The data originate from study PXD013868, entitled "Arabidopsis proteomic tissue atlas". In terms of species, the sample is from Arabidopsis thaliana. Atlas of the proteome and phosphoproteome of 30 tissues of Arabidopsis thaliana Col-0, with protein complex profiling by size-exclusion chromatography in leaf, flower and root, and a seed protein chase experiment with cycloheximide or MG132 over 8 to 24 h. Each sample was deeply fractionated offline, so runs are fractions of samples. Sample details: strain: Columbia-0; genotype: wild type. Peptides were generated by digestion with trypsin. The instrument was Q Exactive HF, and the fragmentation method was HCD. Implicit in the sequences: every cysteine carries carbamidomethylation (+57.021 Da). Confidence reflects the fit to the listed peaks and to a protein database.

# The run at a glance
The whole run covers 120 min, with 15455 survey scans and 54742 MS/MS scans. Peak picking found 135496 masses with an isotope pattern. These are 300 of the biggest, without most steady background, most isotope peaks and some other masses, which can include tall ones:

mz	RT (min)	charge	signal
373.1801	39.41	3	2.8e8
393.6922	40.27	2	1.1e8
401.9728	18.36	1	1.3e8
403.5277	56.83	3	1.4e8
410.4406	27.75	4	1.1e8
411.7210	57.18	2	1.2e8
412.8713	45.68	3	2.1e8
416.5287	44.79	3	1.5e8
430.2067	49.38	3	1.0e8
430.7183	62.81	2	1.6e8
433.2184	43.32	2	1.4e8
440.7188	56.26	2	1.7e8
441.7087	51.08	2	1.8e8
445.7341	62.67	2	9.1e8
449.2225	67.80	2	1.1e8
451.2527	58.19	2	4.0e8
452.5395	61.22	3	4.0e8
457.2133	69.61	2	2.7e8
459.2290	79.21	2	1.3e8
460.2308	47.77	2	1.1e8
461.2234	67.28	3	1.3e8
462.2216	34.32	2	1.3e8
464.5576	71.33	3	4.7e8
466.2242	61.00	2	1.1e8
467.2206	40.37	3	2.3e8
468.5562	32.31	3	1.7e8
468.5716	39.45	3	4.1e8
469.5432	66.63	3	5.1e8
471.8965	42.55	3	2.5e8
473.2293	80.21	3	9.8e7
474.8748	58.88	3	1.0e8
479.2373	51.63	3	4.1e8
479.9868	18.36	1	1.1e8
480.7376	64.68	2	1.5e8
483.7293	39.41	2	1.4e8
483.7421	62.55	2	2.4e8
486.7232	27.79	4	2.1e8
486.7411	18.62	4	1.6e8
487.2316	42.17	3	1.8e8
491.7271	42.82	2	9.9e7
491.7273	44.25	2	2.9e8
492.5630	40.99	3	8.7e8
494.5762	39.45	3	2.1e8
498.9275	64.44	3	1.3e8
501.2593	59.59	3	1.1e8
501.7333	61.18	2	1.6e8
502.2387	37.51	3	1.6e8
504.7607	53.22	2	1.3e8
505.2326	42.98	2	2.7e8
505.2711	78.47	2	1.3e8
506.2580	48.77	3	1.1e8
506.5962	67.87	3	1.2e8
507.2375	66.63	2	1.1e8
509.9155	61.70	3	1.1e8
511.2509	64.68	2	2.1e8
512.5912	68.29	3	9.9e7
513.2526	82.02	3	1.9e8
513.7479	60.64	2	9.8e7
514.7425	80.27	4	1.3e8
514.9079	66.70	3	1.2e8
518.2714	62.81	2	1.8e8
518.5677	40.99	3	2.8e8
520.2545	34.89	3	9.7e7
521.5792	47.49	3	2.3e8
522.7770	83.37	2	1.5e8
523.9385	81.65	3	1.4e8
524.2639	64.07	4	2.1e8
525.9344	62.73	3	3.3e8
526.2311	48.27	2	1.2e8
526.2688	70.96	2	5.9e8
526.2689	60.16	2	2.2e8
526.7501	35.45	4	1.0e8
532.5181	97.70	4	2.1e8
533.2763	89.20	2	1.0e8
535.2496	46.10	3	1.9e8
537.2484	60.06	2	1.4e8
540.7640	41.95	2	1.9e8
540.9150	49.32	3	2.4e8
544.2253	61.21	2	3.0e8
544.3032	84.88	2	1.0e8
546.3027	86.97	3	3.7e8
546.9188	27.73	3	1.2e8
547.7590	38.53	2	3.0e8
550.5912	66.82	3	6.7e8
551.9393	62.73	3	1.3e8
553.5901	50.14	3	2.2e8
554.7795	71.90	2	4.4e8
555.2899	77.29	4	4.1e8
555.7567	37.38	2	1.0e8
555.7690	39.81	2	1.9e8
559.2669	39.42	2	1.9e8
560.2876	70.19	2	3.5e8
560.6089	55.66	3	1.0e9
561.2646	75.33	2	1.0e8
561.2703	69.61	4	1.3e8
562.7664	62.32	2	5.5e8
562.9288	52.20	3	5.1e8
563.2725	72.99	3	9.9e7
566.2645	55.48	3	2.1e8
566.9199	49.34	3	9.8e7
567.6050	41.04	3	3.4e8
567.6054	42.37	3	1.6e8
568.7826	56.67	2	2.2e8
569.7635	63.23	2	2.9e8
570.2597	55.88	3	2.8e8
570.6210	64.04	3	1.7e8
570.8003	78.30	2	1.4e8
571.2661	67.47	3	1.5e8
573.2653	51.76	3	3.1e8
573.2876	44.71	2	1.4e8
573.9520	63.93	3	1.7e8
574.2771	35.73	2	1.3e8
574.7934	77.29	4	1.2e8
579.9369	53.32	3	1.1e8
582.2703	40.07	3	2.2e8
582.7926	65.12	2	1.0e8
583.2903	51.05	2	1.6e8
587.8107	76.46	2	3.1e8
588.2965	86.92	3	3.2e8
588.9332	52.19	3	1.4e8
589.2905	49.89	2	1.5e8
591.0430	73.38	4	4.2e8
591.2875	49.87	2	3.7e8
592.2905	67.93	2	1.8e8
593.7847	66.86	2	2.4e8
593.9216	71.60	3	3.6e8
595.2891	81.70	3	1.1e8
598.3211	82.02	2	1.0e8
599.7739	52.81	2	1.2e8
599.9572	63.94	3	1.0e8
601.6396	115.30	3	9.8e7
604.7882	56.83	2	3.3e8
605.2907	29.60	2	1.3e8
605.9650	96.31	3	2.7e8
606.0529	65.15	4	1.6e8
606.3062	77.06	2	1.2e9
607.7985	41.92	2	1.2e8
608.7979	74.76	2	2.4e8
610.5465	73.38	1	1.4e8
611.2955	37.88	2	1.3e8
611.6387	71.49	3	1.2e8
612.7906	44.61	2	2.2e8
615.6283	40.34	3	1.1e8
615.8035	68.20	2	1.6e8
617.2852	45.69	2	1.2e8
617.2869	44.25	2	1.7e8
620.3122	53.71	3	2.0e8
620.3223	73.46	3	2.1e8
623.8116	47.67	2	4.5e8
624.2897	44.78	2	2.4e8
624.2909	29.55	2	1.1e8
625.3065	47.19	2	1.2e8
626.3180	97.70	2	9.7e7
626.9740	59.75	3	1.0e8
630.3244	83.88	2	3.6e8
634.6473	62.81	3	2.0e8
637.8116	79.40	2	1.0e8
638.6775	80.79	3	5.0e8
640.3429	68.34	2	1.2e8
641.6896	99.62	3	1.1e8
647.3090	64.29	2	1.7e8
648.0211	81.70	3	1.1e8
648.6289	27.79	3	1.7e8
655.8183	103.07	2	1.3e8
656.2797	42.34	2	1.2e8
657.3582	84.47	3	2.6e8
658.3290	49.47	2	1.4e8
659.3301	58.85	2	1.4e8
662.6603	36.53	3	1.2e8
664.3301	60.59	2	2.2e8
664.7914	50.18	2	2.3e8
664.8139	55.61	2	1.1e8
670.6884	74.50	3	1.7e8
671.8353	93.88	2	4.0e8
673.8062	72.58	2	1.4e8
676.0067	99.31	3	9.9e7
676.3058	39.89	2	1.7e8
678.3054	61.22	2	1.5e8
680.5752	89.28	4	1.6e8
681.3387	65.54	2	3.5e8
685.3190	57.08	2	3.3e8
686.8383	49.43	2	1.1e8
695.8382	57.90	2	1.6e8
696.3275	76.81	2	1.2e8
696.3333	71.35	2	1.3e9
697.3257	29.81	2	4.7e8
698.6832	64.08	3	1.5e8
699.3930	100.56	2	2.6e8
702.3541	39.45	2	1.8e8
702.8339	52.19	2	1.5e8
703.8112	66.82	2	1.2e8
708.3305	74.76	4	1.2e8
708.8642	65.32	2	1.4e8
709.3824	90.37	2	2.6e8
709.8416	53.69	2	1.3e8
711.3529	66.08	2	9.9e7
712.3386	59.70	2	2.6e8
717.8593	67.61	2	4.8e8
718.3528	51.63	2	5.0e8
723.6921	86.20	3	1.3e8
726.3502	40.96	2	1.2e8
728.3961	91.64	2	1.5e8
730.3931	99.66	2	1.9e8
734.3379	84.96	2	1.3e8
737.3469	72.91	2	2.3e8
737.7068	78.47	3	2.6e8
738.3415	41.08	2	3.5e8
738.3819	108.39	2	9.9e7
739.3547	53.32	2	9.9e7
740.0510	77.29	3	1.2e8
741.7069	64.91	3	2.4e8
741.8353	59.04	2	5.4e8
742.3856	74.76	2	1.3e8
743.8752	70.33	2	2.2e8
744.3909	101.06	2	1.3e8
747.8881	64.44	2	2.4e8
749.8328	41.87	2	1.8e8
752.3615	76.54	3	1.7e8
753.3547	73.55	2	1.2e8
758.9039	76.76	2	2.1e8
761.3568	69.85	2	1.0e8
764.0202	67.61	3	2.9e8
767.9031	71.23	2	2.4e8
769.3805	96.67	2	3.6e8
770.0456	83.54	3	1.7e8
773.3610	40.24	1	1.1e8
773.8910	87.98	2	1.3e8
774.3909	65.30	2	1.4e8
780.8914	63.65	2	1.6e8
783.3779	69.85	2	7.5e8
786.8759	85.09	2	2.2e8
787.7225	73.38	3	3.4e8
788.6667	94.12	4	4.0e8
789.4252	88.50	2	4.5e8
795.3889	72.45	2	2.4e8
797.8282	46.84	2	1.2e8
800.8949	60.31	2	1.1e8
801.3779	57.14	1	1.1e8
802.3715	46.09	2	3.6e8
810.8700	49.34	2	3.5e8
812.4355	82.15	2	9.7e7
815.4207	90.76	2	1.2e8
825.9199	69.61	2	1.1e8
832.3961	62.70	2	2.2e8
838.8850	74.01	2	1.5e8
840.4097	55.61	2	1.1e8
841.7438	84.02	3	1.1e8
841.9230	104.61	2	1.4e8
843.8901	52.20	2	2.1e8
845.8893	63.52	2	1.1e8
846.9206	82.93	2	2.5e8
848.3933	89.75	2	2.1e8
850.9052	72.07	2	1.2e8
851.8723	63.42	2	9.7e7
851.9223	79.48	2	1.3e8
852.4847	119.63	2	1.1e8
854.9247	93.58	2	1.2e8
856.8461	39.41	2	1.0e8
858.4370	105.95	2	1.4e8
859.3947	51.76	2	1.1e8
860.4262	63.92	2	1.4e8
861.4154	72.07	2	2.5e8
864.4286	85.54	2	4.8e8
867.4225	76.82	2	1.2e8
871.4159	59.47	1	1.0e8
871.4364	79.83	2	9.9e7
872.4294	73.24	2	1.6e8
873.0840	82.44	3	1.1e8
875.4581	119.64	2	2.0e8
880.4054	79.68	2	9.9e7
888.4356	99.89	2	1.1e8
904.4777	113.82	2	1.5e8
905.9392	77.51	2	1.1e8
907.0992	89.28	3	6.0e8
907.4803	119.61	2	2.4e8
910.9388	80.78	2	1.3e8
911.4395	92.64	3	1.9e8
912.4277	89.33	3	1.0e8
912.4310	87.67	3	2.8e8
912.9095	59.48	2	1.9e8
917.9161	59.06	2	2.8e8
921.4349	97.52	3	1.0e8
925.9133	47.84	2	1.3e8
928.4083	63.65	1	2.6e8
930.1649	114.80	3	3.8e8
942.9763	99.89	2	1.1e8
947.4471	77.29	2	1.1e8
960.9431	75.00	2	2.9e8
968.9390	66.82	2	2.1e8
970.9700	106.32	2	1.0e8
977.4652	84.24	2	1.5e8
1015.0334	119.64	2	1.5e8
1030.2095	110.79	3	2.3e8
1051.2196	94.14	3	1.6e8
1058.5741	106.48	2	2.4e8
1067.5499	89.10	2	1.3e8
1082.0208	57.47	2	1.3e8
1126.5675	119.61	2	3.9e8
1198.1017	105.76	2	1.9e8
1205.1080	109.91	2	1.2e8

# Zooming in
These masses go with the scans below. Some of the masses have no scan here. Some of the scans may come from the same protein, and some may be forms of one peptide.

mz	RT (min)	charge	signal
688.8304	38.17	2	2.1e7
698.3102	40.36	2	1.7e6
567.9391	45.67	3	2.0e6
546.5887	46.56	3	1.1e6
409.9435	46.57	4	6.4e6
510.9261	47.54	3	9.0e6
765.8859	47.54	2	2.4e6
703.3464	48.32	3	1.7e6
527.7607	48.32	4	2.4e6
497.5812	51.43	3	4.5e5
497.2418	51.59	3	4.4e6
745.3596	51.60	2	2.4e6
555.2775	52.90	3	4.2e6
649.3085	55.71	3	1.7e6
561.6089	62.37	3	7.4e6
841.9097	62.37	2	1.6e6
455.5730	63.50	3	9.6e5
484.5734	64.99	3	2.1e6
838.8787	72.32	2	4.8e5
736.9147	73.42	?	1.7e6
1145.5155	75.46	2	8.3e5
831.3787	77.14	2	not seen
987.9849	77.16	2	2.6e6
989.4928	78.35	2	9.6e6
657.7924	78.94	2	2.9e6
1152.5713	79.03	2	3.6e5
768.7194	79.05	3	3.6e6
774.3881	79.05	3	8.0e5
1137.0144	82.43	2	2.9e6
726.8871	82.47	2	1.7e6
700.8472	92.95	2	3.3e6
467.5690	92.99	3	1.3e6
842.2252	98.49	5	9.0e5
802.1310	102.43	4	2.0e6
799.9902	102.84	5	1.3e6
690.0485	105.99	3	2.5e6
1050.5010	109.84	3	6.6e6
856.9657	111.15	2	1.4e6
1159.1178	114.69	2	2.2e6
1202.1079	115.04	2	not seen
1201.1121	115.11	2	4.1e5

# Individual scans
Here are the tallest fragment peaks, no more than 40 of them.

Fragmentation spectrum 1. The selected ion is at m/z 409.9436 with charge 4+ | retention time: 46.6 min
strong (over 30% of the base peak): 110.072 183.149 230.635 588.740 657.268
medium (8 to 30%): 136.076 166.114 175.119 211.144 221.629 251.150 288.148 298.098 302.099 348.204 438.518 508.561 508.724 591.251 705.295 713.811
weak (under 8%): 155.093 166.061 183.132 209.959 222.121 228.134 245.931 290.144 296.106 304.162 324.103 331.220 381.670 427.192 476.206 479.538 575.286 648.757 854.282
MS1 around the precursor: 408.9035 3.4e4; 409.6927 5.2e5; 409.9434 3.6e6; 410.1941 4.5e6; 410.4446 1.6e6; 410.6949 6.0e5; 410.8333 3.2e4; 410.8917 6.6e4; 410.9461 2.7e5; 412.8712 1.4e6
First choice: LPLHCYYDDERR, very high
Fragment annotation: 110.072 -> imm(H) | 136.076 -> imm(Y) | 166.114 -> y2++ | 175.119 -> y1+ | 183.149 -> a2+ | 211.144 -> b2+ | 221.629 -> y3-H2O++ | 222.121 -> y3-NH3++ | 230.635 -> y3++ | 251.150 -> int LH | 288.148 -> y4++ | 296.106 -> int CY-CO | 298.098 -> int HC | 324.103 -> int CY | 331.220 -> y2+ | 348.204 -> int PLH | 381.670 -> y11++++ | 427.192 -> y6++ | 438.518 -> y9+++ | 476.206 -> y10+++ | 508.561 -> y11+++ | 508.724 -> y7++ | 575.286 -> y4+ | 588.740 -> y8++ | 648.757 -> y9-NH3++ | 657.268 -> y9++ | 705.295 -> y10-NH3++ | 713.811 -> y10++

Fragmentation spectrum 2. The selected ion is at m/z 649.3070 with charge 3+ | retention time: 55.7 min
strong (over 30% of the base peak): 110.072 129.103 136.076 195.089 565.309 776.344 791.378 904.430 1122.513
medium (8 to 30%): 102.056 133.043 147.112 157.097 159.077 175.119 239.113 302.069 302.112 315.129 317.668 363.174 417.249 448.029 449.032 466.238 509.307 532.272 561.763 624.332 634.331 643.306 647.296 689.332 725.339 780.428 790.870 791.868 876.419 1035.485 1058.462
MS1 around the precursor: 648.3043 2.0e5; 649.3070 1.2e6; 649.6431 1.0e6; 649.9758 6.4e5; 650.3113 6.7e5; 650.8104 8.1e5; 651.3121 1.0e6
First choice: HGTGIVCVSMKEDDLER, very high
Fragment annotation: 102.056 -> imm(E) | 110.072 -> imm(H) | 133.043 -> imm(C(cam)) | 159.077 -> int GT | 175.119 -> y1+ | 195.089 -> b2+ | 363.174 -> b7++ | 417.249 -> y3+ | 466.238 -> b5+ | 532.272 -> y4+ | 561.763 -> y9++ | 565.309 -> b6+ | 643.306 -> prec-H2O+++ | 647.296 -> y5+ | 725.339 -> b7+ | 776.344 -> y6+ | 876.419 -> y15++ | 904.430 -> y7+ | 1035.485 -> y8+ | 1122.513 -> y9+

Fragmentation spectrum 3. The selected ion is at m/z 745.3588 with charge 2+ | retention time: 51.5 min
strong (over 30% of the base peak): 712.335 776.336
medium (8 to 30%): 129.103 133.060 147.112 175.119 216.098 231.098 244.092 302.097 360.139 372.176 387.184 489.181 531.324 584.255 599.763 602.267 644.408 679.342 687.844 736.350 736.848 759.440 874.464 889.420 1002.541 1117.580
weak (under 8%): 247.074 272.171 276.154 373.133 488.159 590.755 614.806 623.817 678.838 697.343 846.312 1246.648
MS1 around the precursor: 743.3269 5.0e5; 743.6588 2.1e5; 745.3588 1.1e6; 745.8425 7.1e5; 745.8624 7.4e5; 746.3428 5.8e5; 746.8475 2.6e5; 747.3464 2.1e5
First choice: DQEDKDDIATALR, very high
Fragment annotation: 175.119 -> y1+ | 216.098 -> a2+ | 244.092 -> b2+ | 373.133 -> b3+ | 488.159 -> b4+ | 531.324 -> y5+ | 614.806 -> y11-H2O++ | 623.817 -> y11++ | 644.408 -> y6+ | 678.838 -> y12-H2O++ | 679.342 -> y12-NH3++ | 687.844 -> y12++ | 736.350 -> prec-H2O++ | 736.848 -> prec-NH3++ | 759.440 -> y7+ | 846.312 -> b7+ | 874.464 -> y8+ | 1002.541 -> y9+ | 1117.580 -> y10+

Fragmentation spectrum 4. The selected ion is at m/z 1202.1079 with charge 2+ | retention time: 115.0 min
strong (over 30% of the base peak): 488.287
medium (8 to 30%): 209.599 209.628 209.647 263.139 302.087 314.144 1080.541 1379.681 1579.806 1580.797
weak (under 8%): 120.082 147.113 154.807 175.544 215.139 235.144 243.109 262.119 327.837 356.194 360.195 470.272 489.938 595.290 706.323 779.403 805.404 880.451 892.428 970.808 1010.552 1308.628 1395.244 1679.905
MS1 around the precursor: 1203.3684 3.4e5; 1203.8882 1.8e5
First choice: YVFNAQVSLADLAETYQPPFK as its M+2 isotope, high
Fragment annotation: 120.082 -> imm(F) | 147.113 -> y1+ | 235.144 -> a2+ | 262.119 -> int FN | 263.139 -> b2+ | 314.144 -> int NAQ | 488.287 -> y4+ | 595.290 -> b5+ | 706.323 -> b6-NH3+ | 779.403 -> y6+ | 805.404 -> b7-NH3+ | 880.451 -> y7+ | 892.428 -> b8-NH3+ | 1080.541 -> y9+ | 1308.628 -> y11+ | 1379.681 -> y12+ | 1579.806 -> y14+ | 1580.797 -> y14+ 13C

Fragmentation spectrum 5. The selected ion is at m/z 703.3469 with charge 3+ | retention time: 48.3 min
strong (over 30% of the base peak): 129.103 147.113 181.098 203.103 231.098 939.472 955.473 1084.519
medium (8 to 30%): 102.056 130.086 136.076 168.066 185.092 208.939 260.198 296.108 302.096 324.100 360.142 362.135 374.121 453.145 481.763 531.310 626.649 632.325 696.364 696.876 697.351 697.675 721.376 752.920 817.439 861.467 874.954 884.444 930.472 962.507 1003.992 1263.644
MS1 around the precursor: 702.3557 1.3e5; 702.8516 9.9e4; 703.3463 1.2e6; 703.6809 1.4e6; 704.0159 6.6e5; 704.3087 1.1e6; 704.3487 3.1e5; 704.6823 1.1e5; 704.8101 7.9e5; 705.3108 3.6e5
First choice: TEEDELKTAETSDKAEALK, very high
Fragment annotation: 102.056 -> imm(E) | 129.103 -> y1-H2O+ | 130.086 -> y1-NH3+ | 147.113 -> y1+ | 203.103 -> a2+ | 231.098 -> b2+ | 260.198 -> y2+ | 360.142 -> b3+ | 374.121 -> int EED | 481.763 -> y9++ | 531.310 -> y5+ | 626.649 -> y17+++ | 632.325 -> y12++ | 696.364 -> y13++ | 697.351 -> prec-H2O+++ | 697.675 -> prec-NH3+++ | 752.920 -> y14++ | 817.439 -> y15++ | 861.467 -> y8+ | 874.954 -> y16++ | 930.472 -> y17-H2O++ | 939.472 -> y17++ | 962.507 -> y9+ | 1003.992 -> y18++ | 1263.644 -> y12+
Likely co-fragmented peptide: YCEAYSSTLEGK/2 at m/z 704.31, with 324.100 -> b2+ | 453.145 -> b3+ | 721.376 -> y7+ | 955.473 -> y9+ | 1084.519 -> y10+

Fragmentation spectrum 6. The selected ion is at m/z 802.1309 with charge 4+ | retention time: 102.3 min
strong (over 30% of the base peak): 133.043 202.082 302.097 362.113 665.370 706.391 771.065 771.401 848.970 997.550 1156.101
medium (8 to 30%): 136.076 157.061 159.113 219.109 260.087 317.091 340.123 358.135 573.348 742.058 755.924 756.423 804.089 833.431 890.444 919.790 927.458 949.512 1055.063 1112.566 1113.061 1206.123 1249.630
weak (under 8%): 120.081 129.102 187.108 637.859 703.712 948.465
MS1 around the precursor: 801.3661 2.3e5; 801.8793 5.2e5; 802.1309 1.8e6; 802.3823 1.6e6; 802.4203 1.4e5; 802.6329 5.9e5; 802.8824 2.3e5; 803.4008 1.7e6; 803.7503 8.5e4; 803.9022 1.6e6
First choice: SNCSSGDSVSDDPSLWVHETSGLLRPVFR as its M+1 isotope, high
Fragment annotation: 120.081 -> imm(F) | 133.043 -> imm(C(cam)) | 159.113 -> int SV-CO | 187.108 -> int SV | 202.082 -> b2+ | 260.087 -> int SGD | 362.113 -> b3+ | 573.348 -> y10++ | 637.859 -> y11++ | 665.370 -> y17+++ | 703.712 -> y18+++ | 706.391 -> y12++ | 742.058 -> y19+++ | 755.924 -> y13++ | 756.423 -> y13++ 13C | 771.065 -> y20+++ | 771.401 -> y20+++ 13C | 804.089 -> y21+++ | 848.970 -> y14++ | 890.444 -> y24+++ | 948.465 -> y26+++ | 997.550 -> y17++ | 1055.063 -> y18++ | 1112.566 -> y19++ | 1113.061 -> y19++ 13C | 1156.101 -> y20++

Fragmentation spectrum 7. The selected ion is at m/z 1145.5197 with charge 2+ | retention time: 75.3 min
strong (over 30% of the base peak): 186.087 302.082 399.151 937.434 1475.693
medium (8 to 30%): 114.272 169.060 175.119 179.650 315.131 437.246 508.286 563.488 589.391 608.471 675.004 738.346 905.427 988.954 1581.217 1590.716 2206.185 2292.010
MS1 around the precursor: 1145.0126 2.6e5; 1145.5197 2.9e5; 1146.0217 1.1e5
First choice: GQETPGEDPMM[Oxidation]TGTYAVAYVR as its M+1 isotope, low; alternatively GQETPGEDPM[Oxidation]MTGTYAVAYVR as its M+1 isotope, very low
The doubt is over which residue is modified.
Fragment annotation (first sequence): 169.060 -> b2-NH3+ | 175.119 -> y1+ | 186.087 -> b2+ | 315.131 -> b3+ | 399.151 -> b4-NH3+ | 437.246 -> y3+ | 508.286 -> y4+ | 738.346 -> y13++ | 905.427 -> y17-CH4SO++ | 937.434 -> y17++ | 1475.693 -> y13+ | 1590.716 -> y14+

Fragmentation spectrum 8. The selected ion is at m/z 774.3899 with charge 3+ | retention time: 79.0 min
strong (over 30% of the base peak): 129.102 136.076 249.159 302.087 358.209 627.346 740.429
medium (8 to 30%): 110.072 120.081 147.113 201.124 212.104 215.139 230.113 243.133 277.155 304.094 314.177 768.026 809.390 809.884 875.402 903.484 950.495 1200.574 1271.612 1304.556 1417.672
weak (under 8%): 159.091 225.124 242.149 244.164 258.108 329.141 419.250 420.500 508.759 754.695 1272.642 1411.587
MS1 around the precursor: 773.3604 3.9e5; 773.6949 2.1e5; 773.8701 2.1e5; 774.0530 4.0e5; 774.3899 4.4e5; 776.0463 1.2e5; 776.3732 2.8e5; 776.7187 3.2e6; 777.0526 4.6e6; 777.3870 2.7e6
First choice: ELEKIEM[Oxidation]QGDDLYLPTAPNK as its M+1 isotope, high
Fragment annotation: 129.102 -> y1-H2O+ | 136.076 -> imm(Y) | 147.113 -> y1+ | 212.104 -> int PN | 215.139 -> a2+ | 225.124 -> b2-H2O+ | 243.133 -> b2+ | 249.159 -> int LY-CO | 277.155 -> int LY | 314.177 -> y6++ | 358.209 -> y3+ | 627.346 -> y6+ | 740.429 -> y7+ | 903.484 -> y8+ | 1304.556 -> b11+

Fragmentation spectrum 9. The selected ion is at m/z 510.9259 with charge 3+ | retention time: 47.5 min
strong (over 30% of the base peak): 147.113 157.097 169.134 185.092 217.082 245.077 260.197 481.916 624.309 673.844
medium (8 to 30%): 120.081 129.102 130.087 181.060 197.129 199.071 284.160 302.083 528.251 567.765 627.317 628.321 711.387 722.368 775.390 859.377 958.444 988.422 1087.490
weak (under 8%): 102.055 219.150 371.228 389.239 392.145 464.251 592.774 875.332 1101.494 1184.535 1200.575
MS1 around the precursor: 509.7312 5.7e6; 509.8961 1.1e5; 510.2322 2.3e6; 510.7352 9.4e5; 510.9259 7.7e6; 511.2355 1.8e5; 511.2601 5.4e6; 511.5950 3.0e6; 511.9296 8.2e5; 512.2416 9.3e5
First choice: SPVLDRTEEDELK, very high
Fragment annotation: 102.055 -> imm(E) | 129.102 -> y1-H2O+ | 130.087 -> y1-NH3+ | 147.113 -> y1+ | 157.097 -> a2+ | 169.134 -> int PV-CO | 185.092 -> b2+ | 197.129 -> int PV | 217.082 -> int ED-CO | 245.077 -> int ED | 260.197 -> y2+ | 284.160 -> b3+ | 371.228 -> y3-H2O+ | 389.239 -> y3+ | 481.916 -> y12+++ | 567.765 -> y9++ | 624.309 -> y10++ | 673.844 -> y11++ | 722.368 -> y12++

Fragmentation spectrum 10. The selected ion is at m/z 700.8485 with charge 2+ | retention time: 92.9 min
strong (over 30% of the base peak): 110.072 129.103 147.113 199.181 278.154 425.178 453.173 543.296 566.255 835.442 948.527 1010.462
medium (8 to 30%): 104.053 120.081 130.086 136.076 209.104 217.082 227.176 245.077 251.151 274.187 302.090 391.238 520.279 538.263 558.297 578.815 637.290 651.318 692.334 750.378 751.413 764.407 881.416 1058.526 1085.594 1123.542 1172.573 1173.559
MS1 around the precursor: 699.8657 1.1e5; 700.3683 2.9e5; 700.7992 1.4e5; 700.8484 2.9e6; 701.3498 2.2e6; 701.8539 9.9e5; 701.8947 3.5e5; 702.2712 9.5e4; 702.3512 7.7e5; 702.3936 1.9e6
First choice: DEAHIALMELMK, very high
Fragment annotation: 104.053 -> imm(M) | 110.072 -> imm(H) | 129.103 -> y1-H2O+ | 130.086 -> y1-NH3+ | 147.113 -> y1+ | 209.104 -> int AH | 217.082 -> a2+ | 245.077 -> b2+ | 251.151 -> int HI | 278.154 -> y2+ | 391.238 -> y3+ | 425.178 -> a4+ | 453.173 -> b4+ | 520.279 -> y4+ | 538.263 -> a5+ | 543.296 -> y9++ | 566.255 -> b5+ | 578.815 -> y10++ | 637.290 -> b6+ | 651.318 -> y5+ | 692.334 -> prec-NH3++ | 750.378 -> b7+ | 764.407 -> y6+ | 835.442 -> y7+ | 881.416 -> b8+ | 948.527 -> y8+ | 1010.462 -> b9+ | 1085.594 -> y9+ | 1123.542 -> b10+

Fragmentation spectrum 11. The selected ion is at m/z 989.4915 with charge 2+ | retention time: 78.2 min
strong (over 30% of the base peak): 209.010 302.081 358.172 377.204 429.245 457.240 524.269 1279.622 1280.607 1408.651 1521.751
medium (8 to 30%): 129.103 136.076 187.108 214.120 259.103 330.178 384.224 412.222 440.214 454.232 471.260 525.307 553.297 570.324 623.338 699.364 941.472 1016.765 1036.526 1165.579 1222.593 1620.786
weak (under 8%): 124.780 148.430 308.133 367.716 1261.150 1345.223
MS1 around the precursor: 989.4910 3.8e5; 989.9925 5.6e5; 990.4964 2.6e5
First choice: VSGNVLEGGEGENIVFTEK, very high
Fragment annotation: 129.103 -> y1-H2O+ | 187.108 -> b2+ | 214.120 -> int NV | 259.103 -> int SGN | 330.178 -> a4+ | 358.172 -> b4+ | 377.204 -> y3+ | 384.224 -> int GNVL | 429.245 -> a5+ | 440.214 -> b5-NH3+ | 457.240 -> b5+ | 524.269 -> y4+ | 553.297 -> b6-NH3+ | 570.324 -> b6+ | 623.338 -> y5+ | 699.364 -> b7+ | 1036.526 -> y9+ | 1165.579 -> y10+ | 1222.593 -> y11+ | 1279.622 -> y12+ | 1408.651 -> y13+ | 1521.751 -> y14+ | 1620.786 -> y15+

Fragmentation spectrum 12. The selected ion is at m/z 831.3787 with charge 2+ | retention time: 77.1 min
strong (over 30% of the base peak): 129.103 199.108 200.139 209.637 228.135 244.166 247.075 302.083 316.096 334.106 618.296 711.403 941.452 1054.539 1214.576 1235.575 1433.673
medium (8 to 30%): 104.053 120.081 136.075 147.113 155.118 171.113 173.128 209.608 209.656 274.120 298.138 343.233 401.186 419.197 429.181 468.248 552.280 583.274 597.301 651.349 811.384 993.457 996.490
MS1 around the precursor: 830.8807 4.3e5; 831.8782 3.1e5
First choice: MDSLCLDDPAAEVPK as its M+1 isotope, very high
Fragment annotation: 104.053 -> imm(M) | 129.103 -> y1-H2O+ | 147.113 -> y1+ | 244.166 -> y2+ | 247.075 -> b2+ | 274.120 -> int LC | 316.096 -> b3-H2O+ | 334.106 -> b3+ | 343.233 -> y3+ | 429.181 -> b4-H2O+ | 468.248 -> int PAAEV | 711.403 -> y7+ | 941.452 -> y9+ | 1054.539 -> y10+ | 1214.576 -> y11+

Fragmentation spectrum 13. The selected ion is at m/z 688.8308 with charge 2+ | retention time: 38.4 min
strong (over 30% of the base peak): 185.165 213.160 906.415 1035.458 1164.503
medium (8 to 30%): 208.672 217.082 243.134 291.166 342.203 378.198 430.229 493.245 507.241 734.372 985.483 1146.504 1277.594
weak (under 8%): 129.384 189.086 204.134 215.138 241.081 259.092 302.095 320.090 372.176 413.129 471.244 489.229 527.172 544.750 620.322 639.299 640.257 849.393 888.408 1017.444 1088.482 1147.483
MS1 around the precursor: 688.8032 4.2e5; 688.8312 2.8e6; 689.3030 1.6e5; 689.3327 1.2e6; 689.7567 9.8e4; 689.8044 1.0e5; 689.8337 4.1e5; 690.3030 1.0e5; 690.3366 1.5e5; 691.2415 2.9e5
First choice: VLEEGDNIESSGK, very high
Fragment annotation: 185.165 -> a2+ | 189.086 -> int ES-CO | 204.134 -> y2+ | 213.160 -> b2+ | 215.138 -> int LE-CO | 217.082 -> int ES | 241.081 -> int EE-H2O | 243.134 -> int LE | 259.092 -> int EE | 291.166 -> y3+ | 342.203 -> b3+ | 372.176 -> int LEE | 378.198 -> y4+ | 471.244 -> b4+ | 489.229 -> y5-H2O+ | 507.241 -> y5+ | 620.322 -> y6+ | 639.299 -> y12++ | 734.372 -> y7+ | 849.393 -> y8+ | 888.408 -> y9-H2O+ | 906.415 -> y9+ | 1017.444 -> y10-H2O+ | 1035.458 -> y10+ | 1147.483 -> y11-NH3+ | 1164.503 -> y11+ | 1277.594 -> y12+

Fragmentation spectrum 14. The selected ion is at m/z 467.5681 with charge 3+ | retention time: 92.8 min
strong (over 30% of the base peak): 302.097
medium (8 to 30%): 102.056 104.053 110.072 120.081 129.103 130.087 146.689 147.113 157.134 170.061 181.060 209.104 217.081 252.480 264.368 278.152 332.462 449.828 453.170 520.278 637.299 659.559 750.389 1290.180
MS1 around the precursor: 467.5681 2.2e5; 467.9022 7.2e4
Same neutral mass as scan 10, at another charge and at about the same time. Recurring here: scan 10's b4+, b6+, b7+, y1+, y2+ and y4+.
First choice: DEAHIALMELMK, very high
Fragment annotation: 102.056 -> imm(E) | 104.053 -> imm(M) | 110.072 -> imm(H) | 129.103 -> y1-H2O+ | 130.087 -> y1-NH3+ | 147.113 -> y1+ | 217.081 -> a2+ | 278.152 -> y2+ | 453.170 -> b4+ | 520.278 -> y4+ | 637.299 -> b6+ | 750.389 -> b7+

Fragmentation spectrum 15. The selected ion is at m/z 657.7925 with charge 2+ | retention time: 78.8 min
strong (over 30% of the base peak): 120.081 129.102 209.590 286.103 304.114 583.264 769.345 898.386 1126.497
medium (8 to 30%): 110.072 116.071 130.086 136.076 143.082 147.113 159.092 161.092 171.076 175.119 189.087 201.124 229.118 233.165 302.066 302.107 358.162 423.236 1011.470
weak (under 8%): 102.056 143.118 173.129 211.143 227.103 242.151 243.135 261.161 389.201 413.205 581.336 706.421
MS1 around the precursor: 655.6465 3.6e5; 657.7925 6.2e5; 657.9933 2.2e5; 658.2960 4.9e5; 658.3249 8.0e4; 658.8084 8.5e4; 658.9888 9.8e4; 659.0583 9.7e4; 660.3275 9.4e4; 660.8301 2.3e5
First choice: STDLEWCFTR, very high
Fragment annotation: 102.056 -> imm(E) | 120.081 -> imm(F) | 159.092 -> imm(W) | 161.092 -> a2+ | 171.076 -> b2-H2O+ | 175.119 -> y1+ | 189.087 -> b2+ | 201.124 -> int DL-CO | 229.118 -> int DL | 243.135 -> int LE | 286.103 -> b3-H2O+ | 304.114 -> b3+ | 358.162 -> int DLE | 423.236 -> y3+ | 583.264 -> y4+ | 769.345 -> y5+ | 898.386 -> y6+ | 1011.470 -> y7+ | 1126.497 -> y8+

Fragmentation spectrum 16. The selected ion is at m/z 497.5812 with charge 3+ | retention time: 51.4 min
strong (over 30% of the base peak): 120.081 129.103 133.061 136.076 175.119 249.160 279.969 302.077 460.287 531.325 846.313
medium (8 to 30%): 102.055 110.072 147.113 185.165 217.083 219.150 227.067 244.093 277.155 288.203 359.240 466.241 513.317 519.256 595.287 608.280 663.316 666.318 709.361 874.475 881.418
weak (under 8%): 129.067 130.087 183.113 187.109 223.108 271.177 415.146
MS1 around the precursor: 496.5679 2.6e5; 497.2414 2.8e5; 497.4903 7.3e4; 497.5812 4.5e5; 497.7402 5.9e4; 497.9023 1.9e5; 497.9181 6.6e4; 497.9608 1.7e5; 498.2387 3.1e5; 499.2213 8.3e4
First choice: DQEDKDDIATALR as its M+1 isotope, high
Fragment annotation: 102.055 -> imm(E) | 175.119 -> y1+ | 227.067 -> b2-NH3+ | 244.093 -> b2+ | 271.177 -> y2-NH3+ | 288.203 -> y2+ | 359.240 -> y3+ | 415.146 -> b7-NH3++ | 460.287 -> y4+ | 513.317 -> y5-H2O+ | 531.325 -> y5+ | 846.313 -> b7+

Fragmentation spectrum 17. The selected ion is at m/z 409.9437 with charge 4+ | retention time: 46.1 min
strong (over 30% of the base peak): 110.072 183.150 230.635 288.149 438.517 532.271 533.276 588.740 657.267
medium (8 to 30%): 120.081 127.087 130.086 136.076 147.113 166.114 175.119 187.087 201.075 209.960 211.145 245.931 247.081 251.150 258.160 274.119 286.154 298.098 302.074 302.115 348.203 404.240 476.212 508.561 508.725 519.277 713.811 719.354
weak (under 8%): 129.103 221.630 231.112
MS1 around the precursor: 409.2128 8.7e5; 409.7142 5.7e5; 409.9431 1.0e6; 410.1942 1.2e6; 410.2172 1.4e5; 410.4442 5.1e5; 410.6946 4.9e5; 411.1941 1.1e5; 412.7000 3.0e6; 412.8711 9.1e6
Same precursor as scan 1. The peaks in common include scan 1's y4++, y7++, y8++, y9++, y9+++, y10++, y10+++ and y11+++.
First choice: LPLHCYYDDERR, very high
Fragment annotation: 110.072 -> imm(H) | 136.076 -> imm(Y) | 166.114 -> y2++ | 175.119 -> y1+ | 183.150 -> a2+ | 211.145 -> b2+ | 221.630 -> y3-H2O++ | 230.635 -> y3++ | 251.150 -> int LH | 288.149 -> y4++ | 298.098 -> int HC | 348.203 -> int PLH | 438.517 -> y9+++ | 476.212 -> y10+++ | 508.561 -> y11+++ | 508.725 -> y7++ | 588.740 -> y8++ | 657.267 -> y9++ | 713.811 -> y10++

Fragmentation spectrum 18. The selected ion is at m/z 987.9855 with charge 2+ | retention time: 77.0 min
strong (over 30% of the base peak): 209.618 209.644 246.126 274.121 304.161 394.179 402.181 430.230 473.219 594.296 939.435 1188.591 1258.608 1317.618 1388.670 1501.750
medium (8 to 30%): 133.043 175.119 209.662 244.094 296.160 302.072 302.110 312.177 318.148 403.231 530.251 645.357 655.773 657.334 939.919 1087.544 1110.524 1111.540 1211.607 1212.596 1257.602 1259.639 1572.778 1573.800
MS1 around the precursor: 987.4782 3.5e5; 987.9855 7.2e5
First choice: CLQALAETEQNAELVER as its M+1 isotope, very high
Fragment annotation: 133.043 -> a1+ | 175.119 -> y1+ | 246.126 -> a2+ | 274.121 -> b2+ | 304.161 -> y2+ | 402.181 -> b3+ | 403.231 -> y3+ | 473.219 -> b4+ | 645.357 -> y5+ | 657.334 -> b6+ | 1087.544 -> y9+ | 1188.591 -> y10+ | 1317.618 -> y11+ | 1388.670 -> y12+ | 1501.750 -> y13+ | 1572.778 -> y14+

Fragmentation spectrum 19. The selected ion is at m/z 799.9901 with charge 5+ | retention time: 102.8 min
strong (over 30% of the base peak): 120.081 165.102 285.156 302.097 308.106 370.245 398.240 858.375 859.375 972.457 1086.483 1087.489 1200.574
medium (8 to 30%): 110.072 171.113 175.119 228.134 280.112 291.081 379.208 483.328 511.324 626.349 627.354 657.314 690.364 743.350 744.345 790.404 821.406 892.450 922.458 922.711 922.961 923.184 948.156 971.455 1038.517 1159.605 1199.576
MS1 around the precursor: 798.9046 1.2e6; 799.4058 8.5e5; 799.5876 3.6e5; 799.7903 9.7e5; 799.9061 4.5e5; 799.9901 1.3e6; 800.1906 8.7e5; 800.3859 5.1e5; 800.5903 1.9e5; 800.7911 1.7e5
First choice: FCGGELHYSTPPPPQHLMLSGGKDDLGPLAMLEDSVK as its M+2 isotope, low
Fragment annotation: 110.072 -> imm(H) | 120.081 -> imm(F) | 280.112 -> a2+ | 308.106 -> b2+ | 379.208 -> int QHL | 690.364 -> y6+ | 743.350 -> y14-NH3++ | 821.406 -> y7+ | 892.450 -> y8+ | 948.156 -> y27+++ | 1038.517 -> y20++ | 1159.605 -> y11+

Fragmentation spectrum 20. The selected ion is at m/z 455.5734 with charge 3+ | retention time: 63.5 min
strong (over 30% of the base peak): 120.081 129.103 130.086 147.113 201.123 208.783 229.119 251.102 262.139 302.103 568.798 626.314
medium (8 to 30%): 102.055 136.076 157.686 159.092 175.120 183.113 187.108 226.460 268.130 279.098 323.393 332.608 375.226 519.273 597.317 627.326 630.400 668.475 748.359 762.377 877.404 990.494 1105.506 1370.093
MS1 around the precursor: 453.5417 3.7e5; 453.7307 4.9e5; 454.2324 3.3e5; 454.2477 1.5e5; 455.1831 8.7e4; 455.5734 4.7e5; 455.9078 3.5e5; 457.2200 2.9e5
First choice: LDVYRVDELDK, very high
Fragment annotation: 102.055 -> imm(E) | 129.103 -> y1-H2O+ | 130.086 -> y1-NH3+ | 136.076 -> imm(Y) | 147.113 -> y1+ | 201.123 -> a2+ | 229.119 -> b2+ | 262.139 -> y2+ | 375.226 -> y3+ | 519.273 -> y8++ | 568.798 -> y9++ | 626.314 -> y10++ | 990.494 -> b8+

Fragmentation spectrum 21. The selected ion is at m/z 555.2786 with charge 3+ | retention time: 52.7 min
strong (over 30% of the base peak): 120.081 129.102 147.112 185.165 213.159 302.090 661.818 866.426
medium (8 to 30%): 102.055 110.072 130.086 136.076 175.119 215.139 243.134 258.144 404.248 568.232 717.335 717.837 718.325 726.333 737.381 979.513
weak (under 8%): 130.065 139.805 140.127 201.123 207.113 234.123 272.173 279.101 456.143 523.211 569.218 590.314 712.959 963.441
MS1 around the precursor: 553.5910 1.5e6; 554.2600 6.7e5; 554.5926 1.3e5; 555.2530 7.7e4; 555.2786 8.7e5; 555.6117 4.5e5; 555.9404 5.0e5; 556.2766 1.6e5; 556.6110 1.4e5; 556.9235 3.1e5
First choice: VLEGGDNIEFGEKEK, very high
Fragment annotation: 102.055 -> imm(E) | 120.081 -> imm(F) | 129.102 -> y1-H2O+ | 130.086 -> y1-NH3+ | 147.112 -> y1+ | 185.165 -> a2+ | 213.159 -> b2+ | 215.139 -> int LE-CO | 243.134 -> int LE | 258.144 -> y2-H2O+ | 404.248 -> y3+ | 590.314 -> y5+ | 661.818 -> y12++ | 717.335 -> y13-H2O++ | 717.837 -> y13-H2O++ 13C | 726.333 -> y13++ | 737.381 -> y6+ | 866.426 -> y7+ | 979.513 -> y8+

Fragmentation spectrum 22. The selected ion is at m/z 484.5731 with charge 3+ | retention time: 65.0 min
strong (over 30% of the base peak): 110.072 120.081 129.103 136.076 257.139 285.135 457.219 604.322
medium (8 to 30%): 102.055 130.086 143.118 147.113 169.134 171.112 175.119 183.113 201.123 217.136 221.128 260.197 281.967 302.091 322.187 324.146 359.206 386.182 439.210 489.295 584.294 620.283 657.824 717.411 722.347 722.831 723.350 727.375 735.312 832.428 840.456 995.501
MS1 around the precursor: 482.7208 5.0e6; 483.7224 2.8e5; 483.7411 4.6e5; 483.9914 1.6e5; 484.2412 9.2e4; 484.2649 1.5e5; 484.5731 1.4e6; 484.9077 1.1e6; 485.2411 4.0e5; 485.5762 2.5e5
First choice: HFTAYDLDRWK, very high
Fragment annotation: 110.072 -> imm(H) | 120.081 -> imm(F) | 129.103 -> y1-H2O+ | 130.086 -> y1-NH3+ | 136.076 -> imm(Y) | 147.113 -> y1+ | 257.139 -> a2+ | 285.135 -> b2+ | 359.206 -> y5++ | 386.182 -> b3+ | 439.210 -> b4-H2O+ | 457.219 -> b4+ | 489.295 -> y3+ | 584.294 -> y9++ | 604.322 -> y4+ | 620.283 -> b5+ | 657.824 -> y10++ | 717.411 -> y5+ | 735.312 -> b6+ | 832.428 -> y6+ | 995.501 -> y7+

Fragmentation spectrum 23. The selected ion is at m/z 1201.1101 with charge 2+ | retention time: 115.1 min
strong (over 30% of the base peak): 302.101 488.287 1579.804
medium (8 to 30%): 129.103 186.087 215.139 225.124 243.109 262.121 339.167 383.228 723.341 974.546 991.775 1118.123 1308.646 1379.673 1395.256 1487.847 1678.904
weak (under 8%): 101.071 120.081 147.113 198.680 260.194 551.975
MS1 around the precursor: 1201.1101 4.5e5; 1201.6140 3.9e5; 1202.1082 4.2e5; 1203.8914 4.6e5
First choice: YVFNAQVSLADLAETYQPPFK, high
Fragment annotation: 101.071 -> imm(Q) | 120.081 -> imm(F) | 129.103 -> y1-H2O+ | 147.113 -> y1+ | 186.087 -> int NA | 488.287 -> y4+ | 723.341 -> b6+ | 1308.646 -> y11+ | 1379.673 -> y12+ | 1579.804 -> y14+

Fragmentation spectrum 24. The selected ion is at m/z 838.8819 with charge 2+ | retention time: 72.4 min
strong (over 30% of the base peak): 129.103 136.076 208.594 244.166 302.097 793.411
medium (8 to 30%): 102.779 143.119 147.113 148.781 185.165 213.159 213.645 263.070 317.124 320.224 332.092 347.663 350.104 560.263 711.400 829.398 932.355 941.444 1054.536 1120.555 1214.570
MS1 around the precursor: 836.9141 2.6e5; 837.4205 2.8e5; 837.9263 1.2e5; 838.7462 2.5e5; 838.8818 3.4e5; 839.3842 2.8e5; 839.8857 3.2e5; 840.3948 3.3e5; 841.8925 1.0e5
First choice: M[Oxidation]DSLCLDDPAAEVPK, very high
Fragment annotation: 129.103 -> y1-H2O+ | 147.113 -> y1+ | 244.166 -> y2+ | 263.070 -> b2+ | 332.092 -> b3-H2O+ | 350.104 -> b3+ | 711.400 -> y7+ | 941.444 -> y9+ | 1054.536 -> y10+ | 1214.570 -> y11+

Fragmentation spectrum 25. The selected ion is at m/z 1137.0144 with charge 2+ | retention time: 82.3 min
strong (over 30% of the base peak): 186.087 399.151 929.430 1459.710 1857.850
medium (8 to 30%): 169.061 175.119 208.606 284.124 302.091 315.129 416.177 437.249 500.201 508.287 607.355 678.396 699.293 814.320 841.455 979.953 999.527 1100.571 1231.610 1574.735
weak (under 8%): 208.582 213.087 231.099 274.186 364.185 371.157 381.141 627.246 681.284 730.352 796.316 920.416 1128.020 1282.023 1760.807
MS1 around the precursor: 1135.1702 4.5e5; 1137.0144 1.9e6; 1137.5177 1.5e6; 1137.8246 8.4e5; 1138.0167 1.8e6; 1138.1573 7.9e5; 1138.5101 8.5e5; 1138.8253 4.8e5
First choice: GQETPGEDPMMTGTYAVAYVR, very high
Fragment annotation: 169.061 -> b2-NH3+ | 175.119 -> y1+ | 186.087 -> b2+ | 213.087 -> int DP | 231.099 -> int ET | 274.186 -> y2+ | 284.124 -> int PGE | 315.129 -> b3+ | 399.151 -> b4-NH3+ | 416.177 -> b4+ | 437.249 -> y3+ | 508.287 -> y4+ | 607.355 -> y5+ | 627.246 -> int PGEDPM | 678.396 -> y6+ | 681.284 -> b7-H2O+ | 699.293 -> b7+ | 730.352 -> y13++ | 796.316 -> b8-H2O+ | 814.320 -> b8+ | 841.455 -> y7+ | 920.416 -> y17-H2O++ | 929.430 -> y17++ | 979.953 -> y18++ | 999.527 -> y9+ | 1100.571 -> y10+ | 1128.020 -> prec-H2O++ | 1231.610 -> y11+ | 1459.710 -> y13+ | 1574.735 -> y14+ | 1760.807 -> y16+ | 1857.850 -> y17+

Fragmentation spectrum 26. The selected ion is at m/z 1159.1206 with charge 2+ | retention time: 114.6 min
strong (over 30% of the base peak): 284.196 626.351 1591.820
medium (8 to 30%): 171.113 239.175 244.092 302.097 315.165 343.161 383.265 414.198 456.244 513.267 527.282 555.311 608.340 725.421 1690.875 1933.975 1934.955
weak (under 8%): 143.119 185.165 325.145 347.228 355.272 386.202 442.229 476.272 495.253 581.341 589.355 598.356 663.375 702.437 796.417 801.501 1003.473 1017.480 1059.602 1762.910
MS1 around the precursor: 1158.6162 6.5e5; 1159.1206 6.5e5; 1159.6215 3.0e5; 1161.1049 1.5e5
First choice: AVLVN[Deamidated]GAVPSNYAEEVLLETVK as its M+1 isotope, high
Fragment annotation: 143.119 -> a2+ | 171.113 -> b2+ | 244.092 -> int N[Deamidated]GA | 284.196 -> b3+ | 343.161 -> int VN[Deamidated]GA | 347.228 -> y3+ | 355.272 -> a4+ | 383.265 -> b4+ | 476.272 -> y4+ | 555.311 -> b6+ | 589.355 -> y5+ | 598.356 -> a7+ | 608.340 -> b7-H2O+ | 626.351 -> b7+ | 702.437 -> y6+ | 725.421 -> b8+ | 796.417 -> y14++ | 801.501 -> y7+ | 1059.602 -> y9+ | 1591.820 -> y14+ | 1690.875 -> y15+ | 1933.975 -> y18+

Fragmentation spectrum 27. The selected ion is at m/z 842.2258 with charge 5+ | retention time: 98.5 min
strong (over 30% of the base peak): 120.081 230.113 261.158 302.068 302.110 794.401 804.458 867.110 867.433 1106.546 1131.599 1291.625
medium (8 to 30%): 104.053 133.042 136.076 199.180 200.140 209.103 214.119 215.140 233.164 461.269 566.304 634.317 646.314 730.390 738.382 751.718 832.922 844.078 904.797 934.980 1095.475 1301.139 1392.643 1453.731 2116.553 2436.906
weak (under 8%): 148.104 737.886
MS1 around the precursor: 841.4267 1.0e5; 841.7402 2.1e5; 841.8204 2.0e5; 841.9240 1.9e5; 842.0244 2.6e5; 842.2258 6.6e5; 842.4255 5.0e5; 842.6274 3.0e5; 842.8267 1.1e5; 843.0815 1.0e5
First choice: HAVLGAANSRPDLILTGHQDNAEFALAMCPTEPFVLSGGK as its M+2 isotope, low
Fragment annotation: 104.053 -> imm(M) | 120.081 -> imm(F) | 133.042 -> imm(C(cam)) | 209.103 -> b2+ | 215.140 -> int LT | 261.158 -> y3+ | 461.269 -> y5+ | 566.304 -> y11++ | 646.314 -> y12++ | 794.401 -> b23+++ | 804.458 -> y8+ | 867.110 -> b25+++ | 904.797 -> b26+++ | 1131.599 -> y11+ | 1291.625 -> y12+

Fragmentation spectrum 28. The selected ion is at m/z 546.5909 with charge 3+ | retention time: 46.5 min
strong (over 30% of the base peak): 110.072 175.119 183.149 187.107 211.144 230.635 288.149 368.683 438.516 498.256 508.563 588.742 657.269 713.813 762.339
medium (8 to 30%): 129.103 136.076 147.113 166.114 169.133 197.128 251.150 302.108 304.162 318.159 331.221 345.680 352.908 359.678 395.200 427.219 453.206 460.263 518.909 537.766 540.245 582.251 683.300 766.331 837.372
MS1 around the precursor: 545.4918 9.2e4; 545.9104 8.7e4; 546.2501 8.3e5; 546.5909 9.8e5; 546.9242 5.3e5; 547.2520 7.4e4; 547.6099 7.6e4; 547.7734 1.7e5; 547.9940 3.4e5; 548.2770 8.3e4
First choice: LPLHCYYDDERR as its M+1 isotope, very high
Fragment annotation: 110.072 -> imm(H) | 136.076 -> imm(Y) | 166.114 -> y2++ | 175.119 -> y1+ | 183.149 -> a2+ | 211.144 -> b2+ | 230.635 -> y3++ | 251.150 -> int LH | 288.149 -> y4++ | 331.221 -> y2+ | 438.516 -> y9+++ | 460.263 -> y3+ | 508.563 -> y11+++ | 588.742 -> y8++ | 657.269 -> y9++ | 713.813 -> y10++ | 762.339 -> y11++

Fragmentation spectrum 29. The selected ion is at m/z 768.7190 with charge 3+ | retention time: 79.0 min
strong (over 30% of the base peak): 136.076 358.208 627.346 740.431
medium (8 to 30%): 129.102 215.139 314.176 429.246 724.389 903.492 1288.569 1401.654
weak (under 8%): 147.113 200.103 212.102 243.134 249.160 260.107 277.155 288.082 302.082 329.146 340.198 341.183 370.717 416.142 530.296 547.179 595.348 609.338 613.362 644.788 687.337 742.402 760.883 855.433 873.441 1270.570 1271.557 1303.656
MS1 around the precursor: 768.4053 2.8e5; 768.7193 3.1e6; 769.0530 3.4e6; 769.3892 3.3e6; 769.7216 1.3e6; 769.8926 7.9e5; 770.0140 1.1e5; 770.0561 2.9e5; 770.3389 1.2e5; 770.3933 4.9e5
First choice: ELEKIEMQGDDLYLPTAPNK, very high
Fragment annotation: 129.102 -> y1-H2O+ | 136.076 -> imm(Y) | 147.113 -> y1+ | 212.102 -> int PN | 215.139 -> a2+ | 243.134 -> b2+ | 249.160 -> int LY-CO | 260.107 -> int MQ | 277.155 -> int LY | 288.082 -> int GDD | 314.176 -> y6++ | 340.198 -> y3-H2O+ | 341.183 -> y3-NH3+ | 358.208 -> y3+ | 370.717 -> y7++ | 416.142 -> int QGDD | 429.246 -> y4+ | 530.296 -> y5+ | 595.348 -> b5-H2O+ | 609.338 -> y6-H2O+ | 613.362 -> b5+ | 627.346 -> y6+ | 644.788 -> b11++ | 724.389 -> b6-H2O+ | 740.431 -> y7+ | 742.402 -> b6+ | 855.433 -> b7-H2O+ | 873.441 -> b7+ | 903.492 -> y8+ | 1270.570 -> b11-H2O+ | 1271.557 -> b11-NH3+ | 1288.569 -> b11+ | 1303.656 -> y12+ | 1401.654 -> b12+

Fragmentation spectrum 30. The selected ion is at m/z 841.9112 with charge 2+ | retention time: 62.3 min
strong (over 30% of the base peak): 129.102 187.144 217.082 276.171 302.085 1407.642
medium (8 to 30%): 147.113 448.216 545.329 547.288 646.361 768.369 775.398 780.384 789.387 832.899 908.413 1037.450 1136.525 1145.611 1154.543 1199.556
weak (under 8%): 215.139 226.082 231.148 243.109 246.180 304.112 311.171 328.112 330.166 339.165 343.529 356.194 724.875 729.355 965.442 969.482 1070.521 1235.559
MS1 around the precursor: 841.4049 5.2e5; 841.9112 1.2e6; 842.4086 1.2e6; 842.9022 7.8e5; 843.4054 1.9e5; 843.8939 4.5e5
First choice: FKGDVVEKIESESES, very high
Fragment annotation: 217.082 -> y2-H2O+ | 276.171 -> b2+ | 304.112 -> y3-H2O+ | 330.166 -> int IES | 448.216 -> b4+ | 547.288 -> b5+ | 646.361 -> b6+ | 724.875 -> b13++ | 768.369 -> y14++ | 775.398 -> b7+ | 780.384 -> b14-H2O++ | 789.387 -> b14++ | 832.899 -> prec-H2O++ | 908.413 -> y8+ | 1037.450 -> y9+ | 1136.525 -> y10+ | 1145.611 -> b10+ | 1407.642 -> y13+

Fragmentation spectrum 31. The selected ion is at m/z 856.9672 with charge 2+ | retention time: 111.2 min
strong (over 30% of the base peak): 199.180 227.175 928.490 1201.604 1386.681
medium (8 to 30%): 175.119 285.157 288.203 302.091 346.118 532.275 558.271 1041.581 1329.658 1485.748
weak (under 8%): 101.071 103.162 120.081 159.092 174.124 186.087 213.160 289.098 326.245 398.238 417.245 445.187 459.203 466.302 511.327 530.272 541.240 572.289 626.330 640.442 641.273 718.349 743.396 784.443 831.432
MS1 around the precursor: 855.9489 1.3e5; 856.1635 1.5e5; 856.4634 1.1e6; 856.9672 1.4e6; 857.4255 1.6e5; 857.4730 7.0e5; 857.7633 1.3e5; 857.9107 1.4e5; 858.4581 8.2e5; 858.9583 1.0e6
First choice: LLVGQCLPLWDELR as its M+1 isotope, very high
Fragment annotation: 101.071 -> imm(Q) | 159.092 -> imm(W) | 175.119 -> y1+ | 186.087 -> int GQ | 199.180 -> a2+ | 213.160 -> int LV | 227.175 -> b2+ | 285.157 -> int VGQ | 288.203 -> y2+ | 289.098 -> int QC | 326.245 -> b3+ | 346.118 -> int GQC | 398.238 -> int LVGQ | 417.245 -> y3+ | 445.187 -> int VGQC | 459.203 -> int GQCL | 511.327 -> b5+ | 532.275 -> y4+ | 718.349 -> y5+ | 784.443 -> b7+ | 831.432 -> y6+ | 928.490 -> y7+ | 1041.581 -> y8+ | 1201.604 -> y9+ | 1329.658 -> y10+ | 1386.681 -> y11+ | 1485.748 -> y12+

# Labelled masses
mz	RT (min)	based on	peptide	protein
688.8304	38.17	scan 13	VLEEGDNIESSGK	IQD28
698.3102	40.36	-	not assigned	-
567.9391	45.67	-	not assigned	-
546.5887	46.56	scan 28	LPLHCYYDDERR as its M+1 isotope	F5O11.10 (Q9LNA8)
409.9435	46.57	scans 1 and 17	LPLHCYYDDERR	F5O11.10 (Q9LNA8)
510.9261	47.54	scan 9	SPVLDRTEEDELK	IQD28
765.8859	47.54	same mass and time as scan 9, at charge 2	SPVLDRTEEDELK	IQD28
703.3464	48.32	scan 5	TEEDELKTAETSDKAEALK	IQD28
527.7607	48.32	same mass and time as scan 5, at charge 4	TEEDELKTAETSDKAEALK	IQD28
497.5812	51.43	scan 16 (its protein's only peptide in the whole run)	DQEDKDDIATALR as its M+1 isotope	NUDT11 (rests on one peptide)
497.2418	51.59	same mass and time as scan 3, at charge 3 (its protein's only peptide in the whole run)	DQEDKDDIATALR	NUDT11 (rests on one peptide)
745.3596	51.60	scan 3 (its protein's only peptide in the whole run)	DQEDKDDIATALR	NUDT11 (rests on one peptide)
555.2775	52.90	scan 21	VLEGGDNIEFGEKEK	IQD28
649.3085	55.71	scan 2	HGTGIVCVSMKEDDLER	RIBA1
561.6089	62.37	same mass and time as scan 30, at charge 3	FKGDVVEKIESESES	RIBA1
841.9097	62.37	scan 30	FKGDVVEKIESESES	RIBA1
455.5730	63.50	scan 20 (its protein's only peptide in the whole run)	LDVYRVDELDK	TOC33 (rests on one peptide)
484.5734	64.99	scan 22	HFTAYDLDRWK	BXL7
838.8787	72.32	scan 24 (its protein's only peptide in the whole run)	M[Oxidation]DSLCLDDPAAEVPK	POP1 (rests on one peptide)
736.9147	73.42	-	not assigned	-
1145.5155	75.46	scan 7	GQETPGEDPMM[Oxidation]TGTYAVAYVR as its M+1 isotope (site uncertain)	BXL7
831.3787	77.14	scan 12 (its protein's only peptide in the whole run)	MDSLCLDDPAAEVPK as its M+1 isotope	POP1 (rests on one peptide)
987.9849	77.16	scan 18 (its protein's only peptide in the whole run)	CLQALAETEQNAELVER as its M+1 isotope	Transmembrane/coiled-coil protein (DUF726) (B3H797) (rests on one peptide)
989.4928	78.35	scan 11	VSGNVLEGGEGENIVFTEK	IQD28
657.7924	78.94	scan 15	STDLEWCFTR	PI4KA1
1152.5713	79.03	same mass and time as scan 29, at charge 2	ELEKIEMQGDDLYLPTAPNK	PI4KA1
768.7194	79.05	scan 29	ELEKIEMQGDDLYLPTAPNK	PI4KA1
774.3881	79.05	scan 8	ELEKIEM[Oxidation]QGDDLYLPTAPNK as its M+1 isotope	PI4KA1
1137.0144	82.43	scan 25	GQETPGEDPMMTGTYAVAYVR	BXL7
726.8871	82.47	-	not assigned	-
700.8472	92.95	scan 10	DEAHIALMELMK	F5O11.10 (Q9LNA8)
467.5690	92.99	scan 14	DEAHIALMELMK	F5O11.10 (Q9LNA8)
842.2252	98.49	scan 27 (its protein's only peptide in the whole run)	HAVLGAANSRPDLILTGHQDNAEFALAMCPTEPFVLSGGK as its M+2 isotope (uncertain)	MSI4, if the peptide is right (rests on one peptide)
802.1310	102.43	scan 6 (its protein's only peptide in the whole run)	SNCSSGDSVSDDPSLWVHETSGLLRPVFR as its M+1 isotope	Transmembrane/coiled-coil protein (DUF726) (B3H797) (rests on one peptide)
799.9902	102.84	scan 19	FCGGELHYSTPPPPQHLMLSGGKDDLGPLAMLEDSVK as its M+2 isotope (uncertain)	F5O11.10 (Q9LNA8), if the peptide is right
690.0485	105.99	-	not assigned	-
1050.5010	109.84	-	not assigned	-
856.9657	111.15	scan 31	LLVGQCLPLWDELR as its M+1 isotope	F5O11.10 (Q9LNA8)
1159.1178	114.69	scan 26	AVLVN[Deamidated]GAVPSNYAEEVLLETVK as its M+1 isotope	F5O11.10 (Q9LNA8)
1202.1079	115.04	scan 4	YVFNAQVSLADLAETYQPPFK as its M+2 isotope	BXL7
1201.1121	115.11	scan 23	YVFNAQVSLADLAETYQPPFK	BXL7

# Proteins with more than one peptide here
- Scans 1, 10, 14, 17, 26, 28 and 31: 4 peptides of F5O11.10 (Q9LNA8). These scans cover residues 400-421, 518-529, 618-631 and 709-720 of its 856 residues. Scan 19 may belong here too.
- Scans 2 and 30: 2 peptides of Bifunctional riboflavin biosynthesis protein RIBA 1, chloroplastic (RIBA1, P47924). These scans cover residues 176-192 and 529-543 of its 543 residues.
- Scans 4, 7, 22, 23 and 25: 3 peptides of Probable beta-D-xylosidase 7 (BXL7, Q9SGZ5). These scans cover residues 165-185, 210-220 and 225-245 of its 767 residues.
- Scans 5, 9, 11, 13 and 21: 5 peptides of Protein IQ-DOMAIN 28 (IQD28, Q8GZ87). These scans cover residues 411-429, 445-457, 473-487 and 505-529 of its 664 residues.
- Scans 6 and 18: 2 peptides of Transmembrane/coiled-coil protein (DUF726) (At4g36210, B3H797). These scans cover residues 52-80 and 556-572 of its 672 residues.
- Scans 8, 15 and 29: 2 peptides of Phosphatidylinositol 4-kinase alpha 1 (PI4KA1, Q9SXA1). These scans cover residues 1310-1319 and 1708-1727 of its 2028 residues.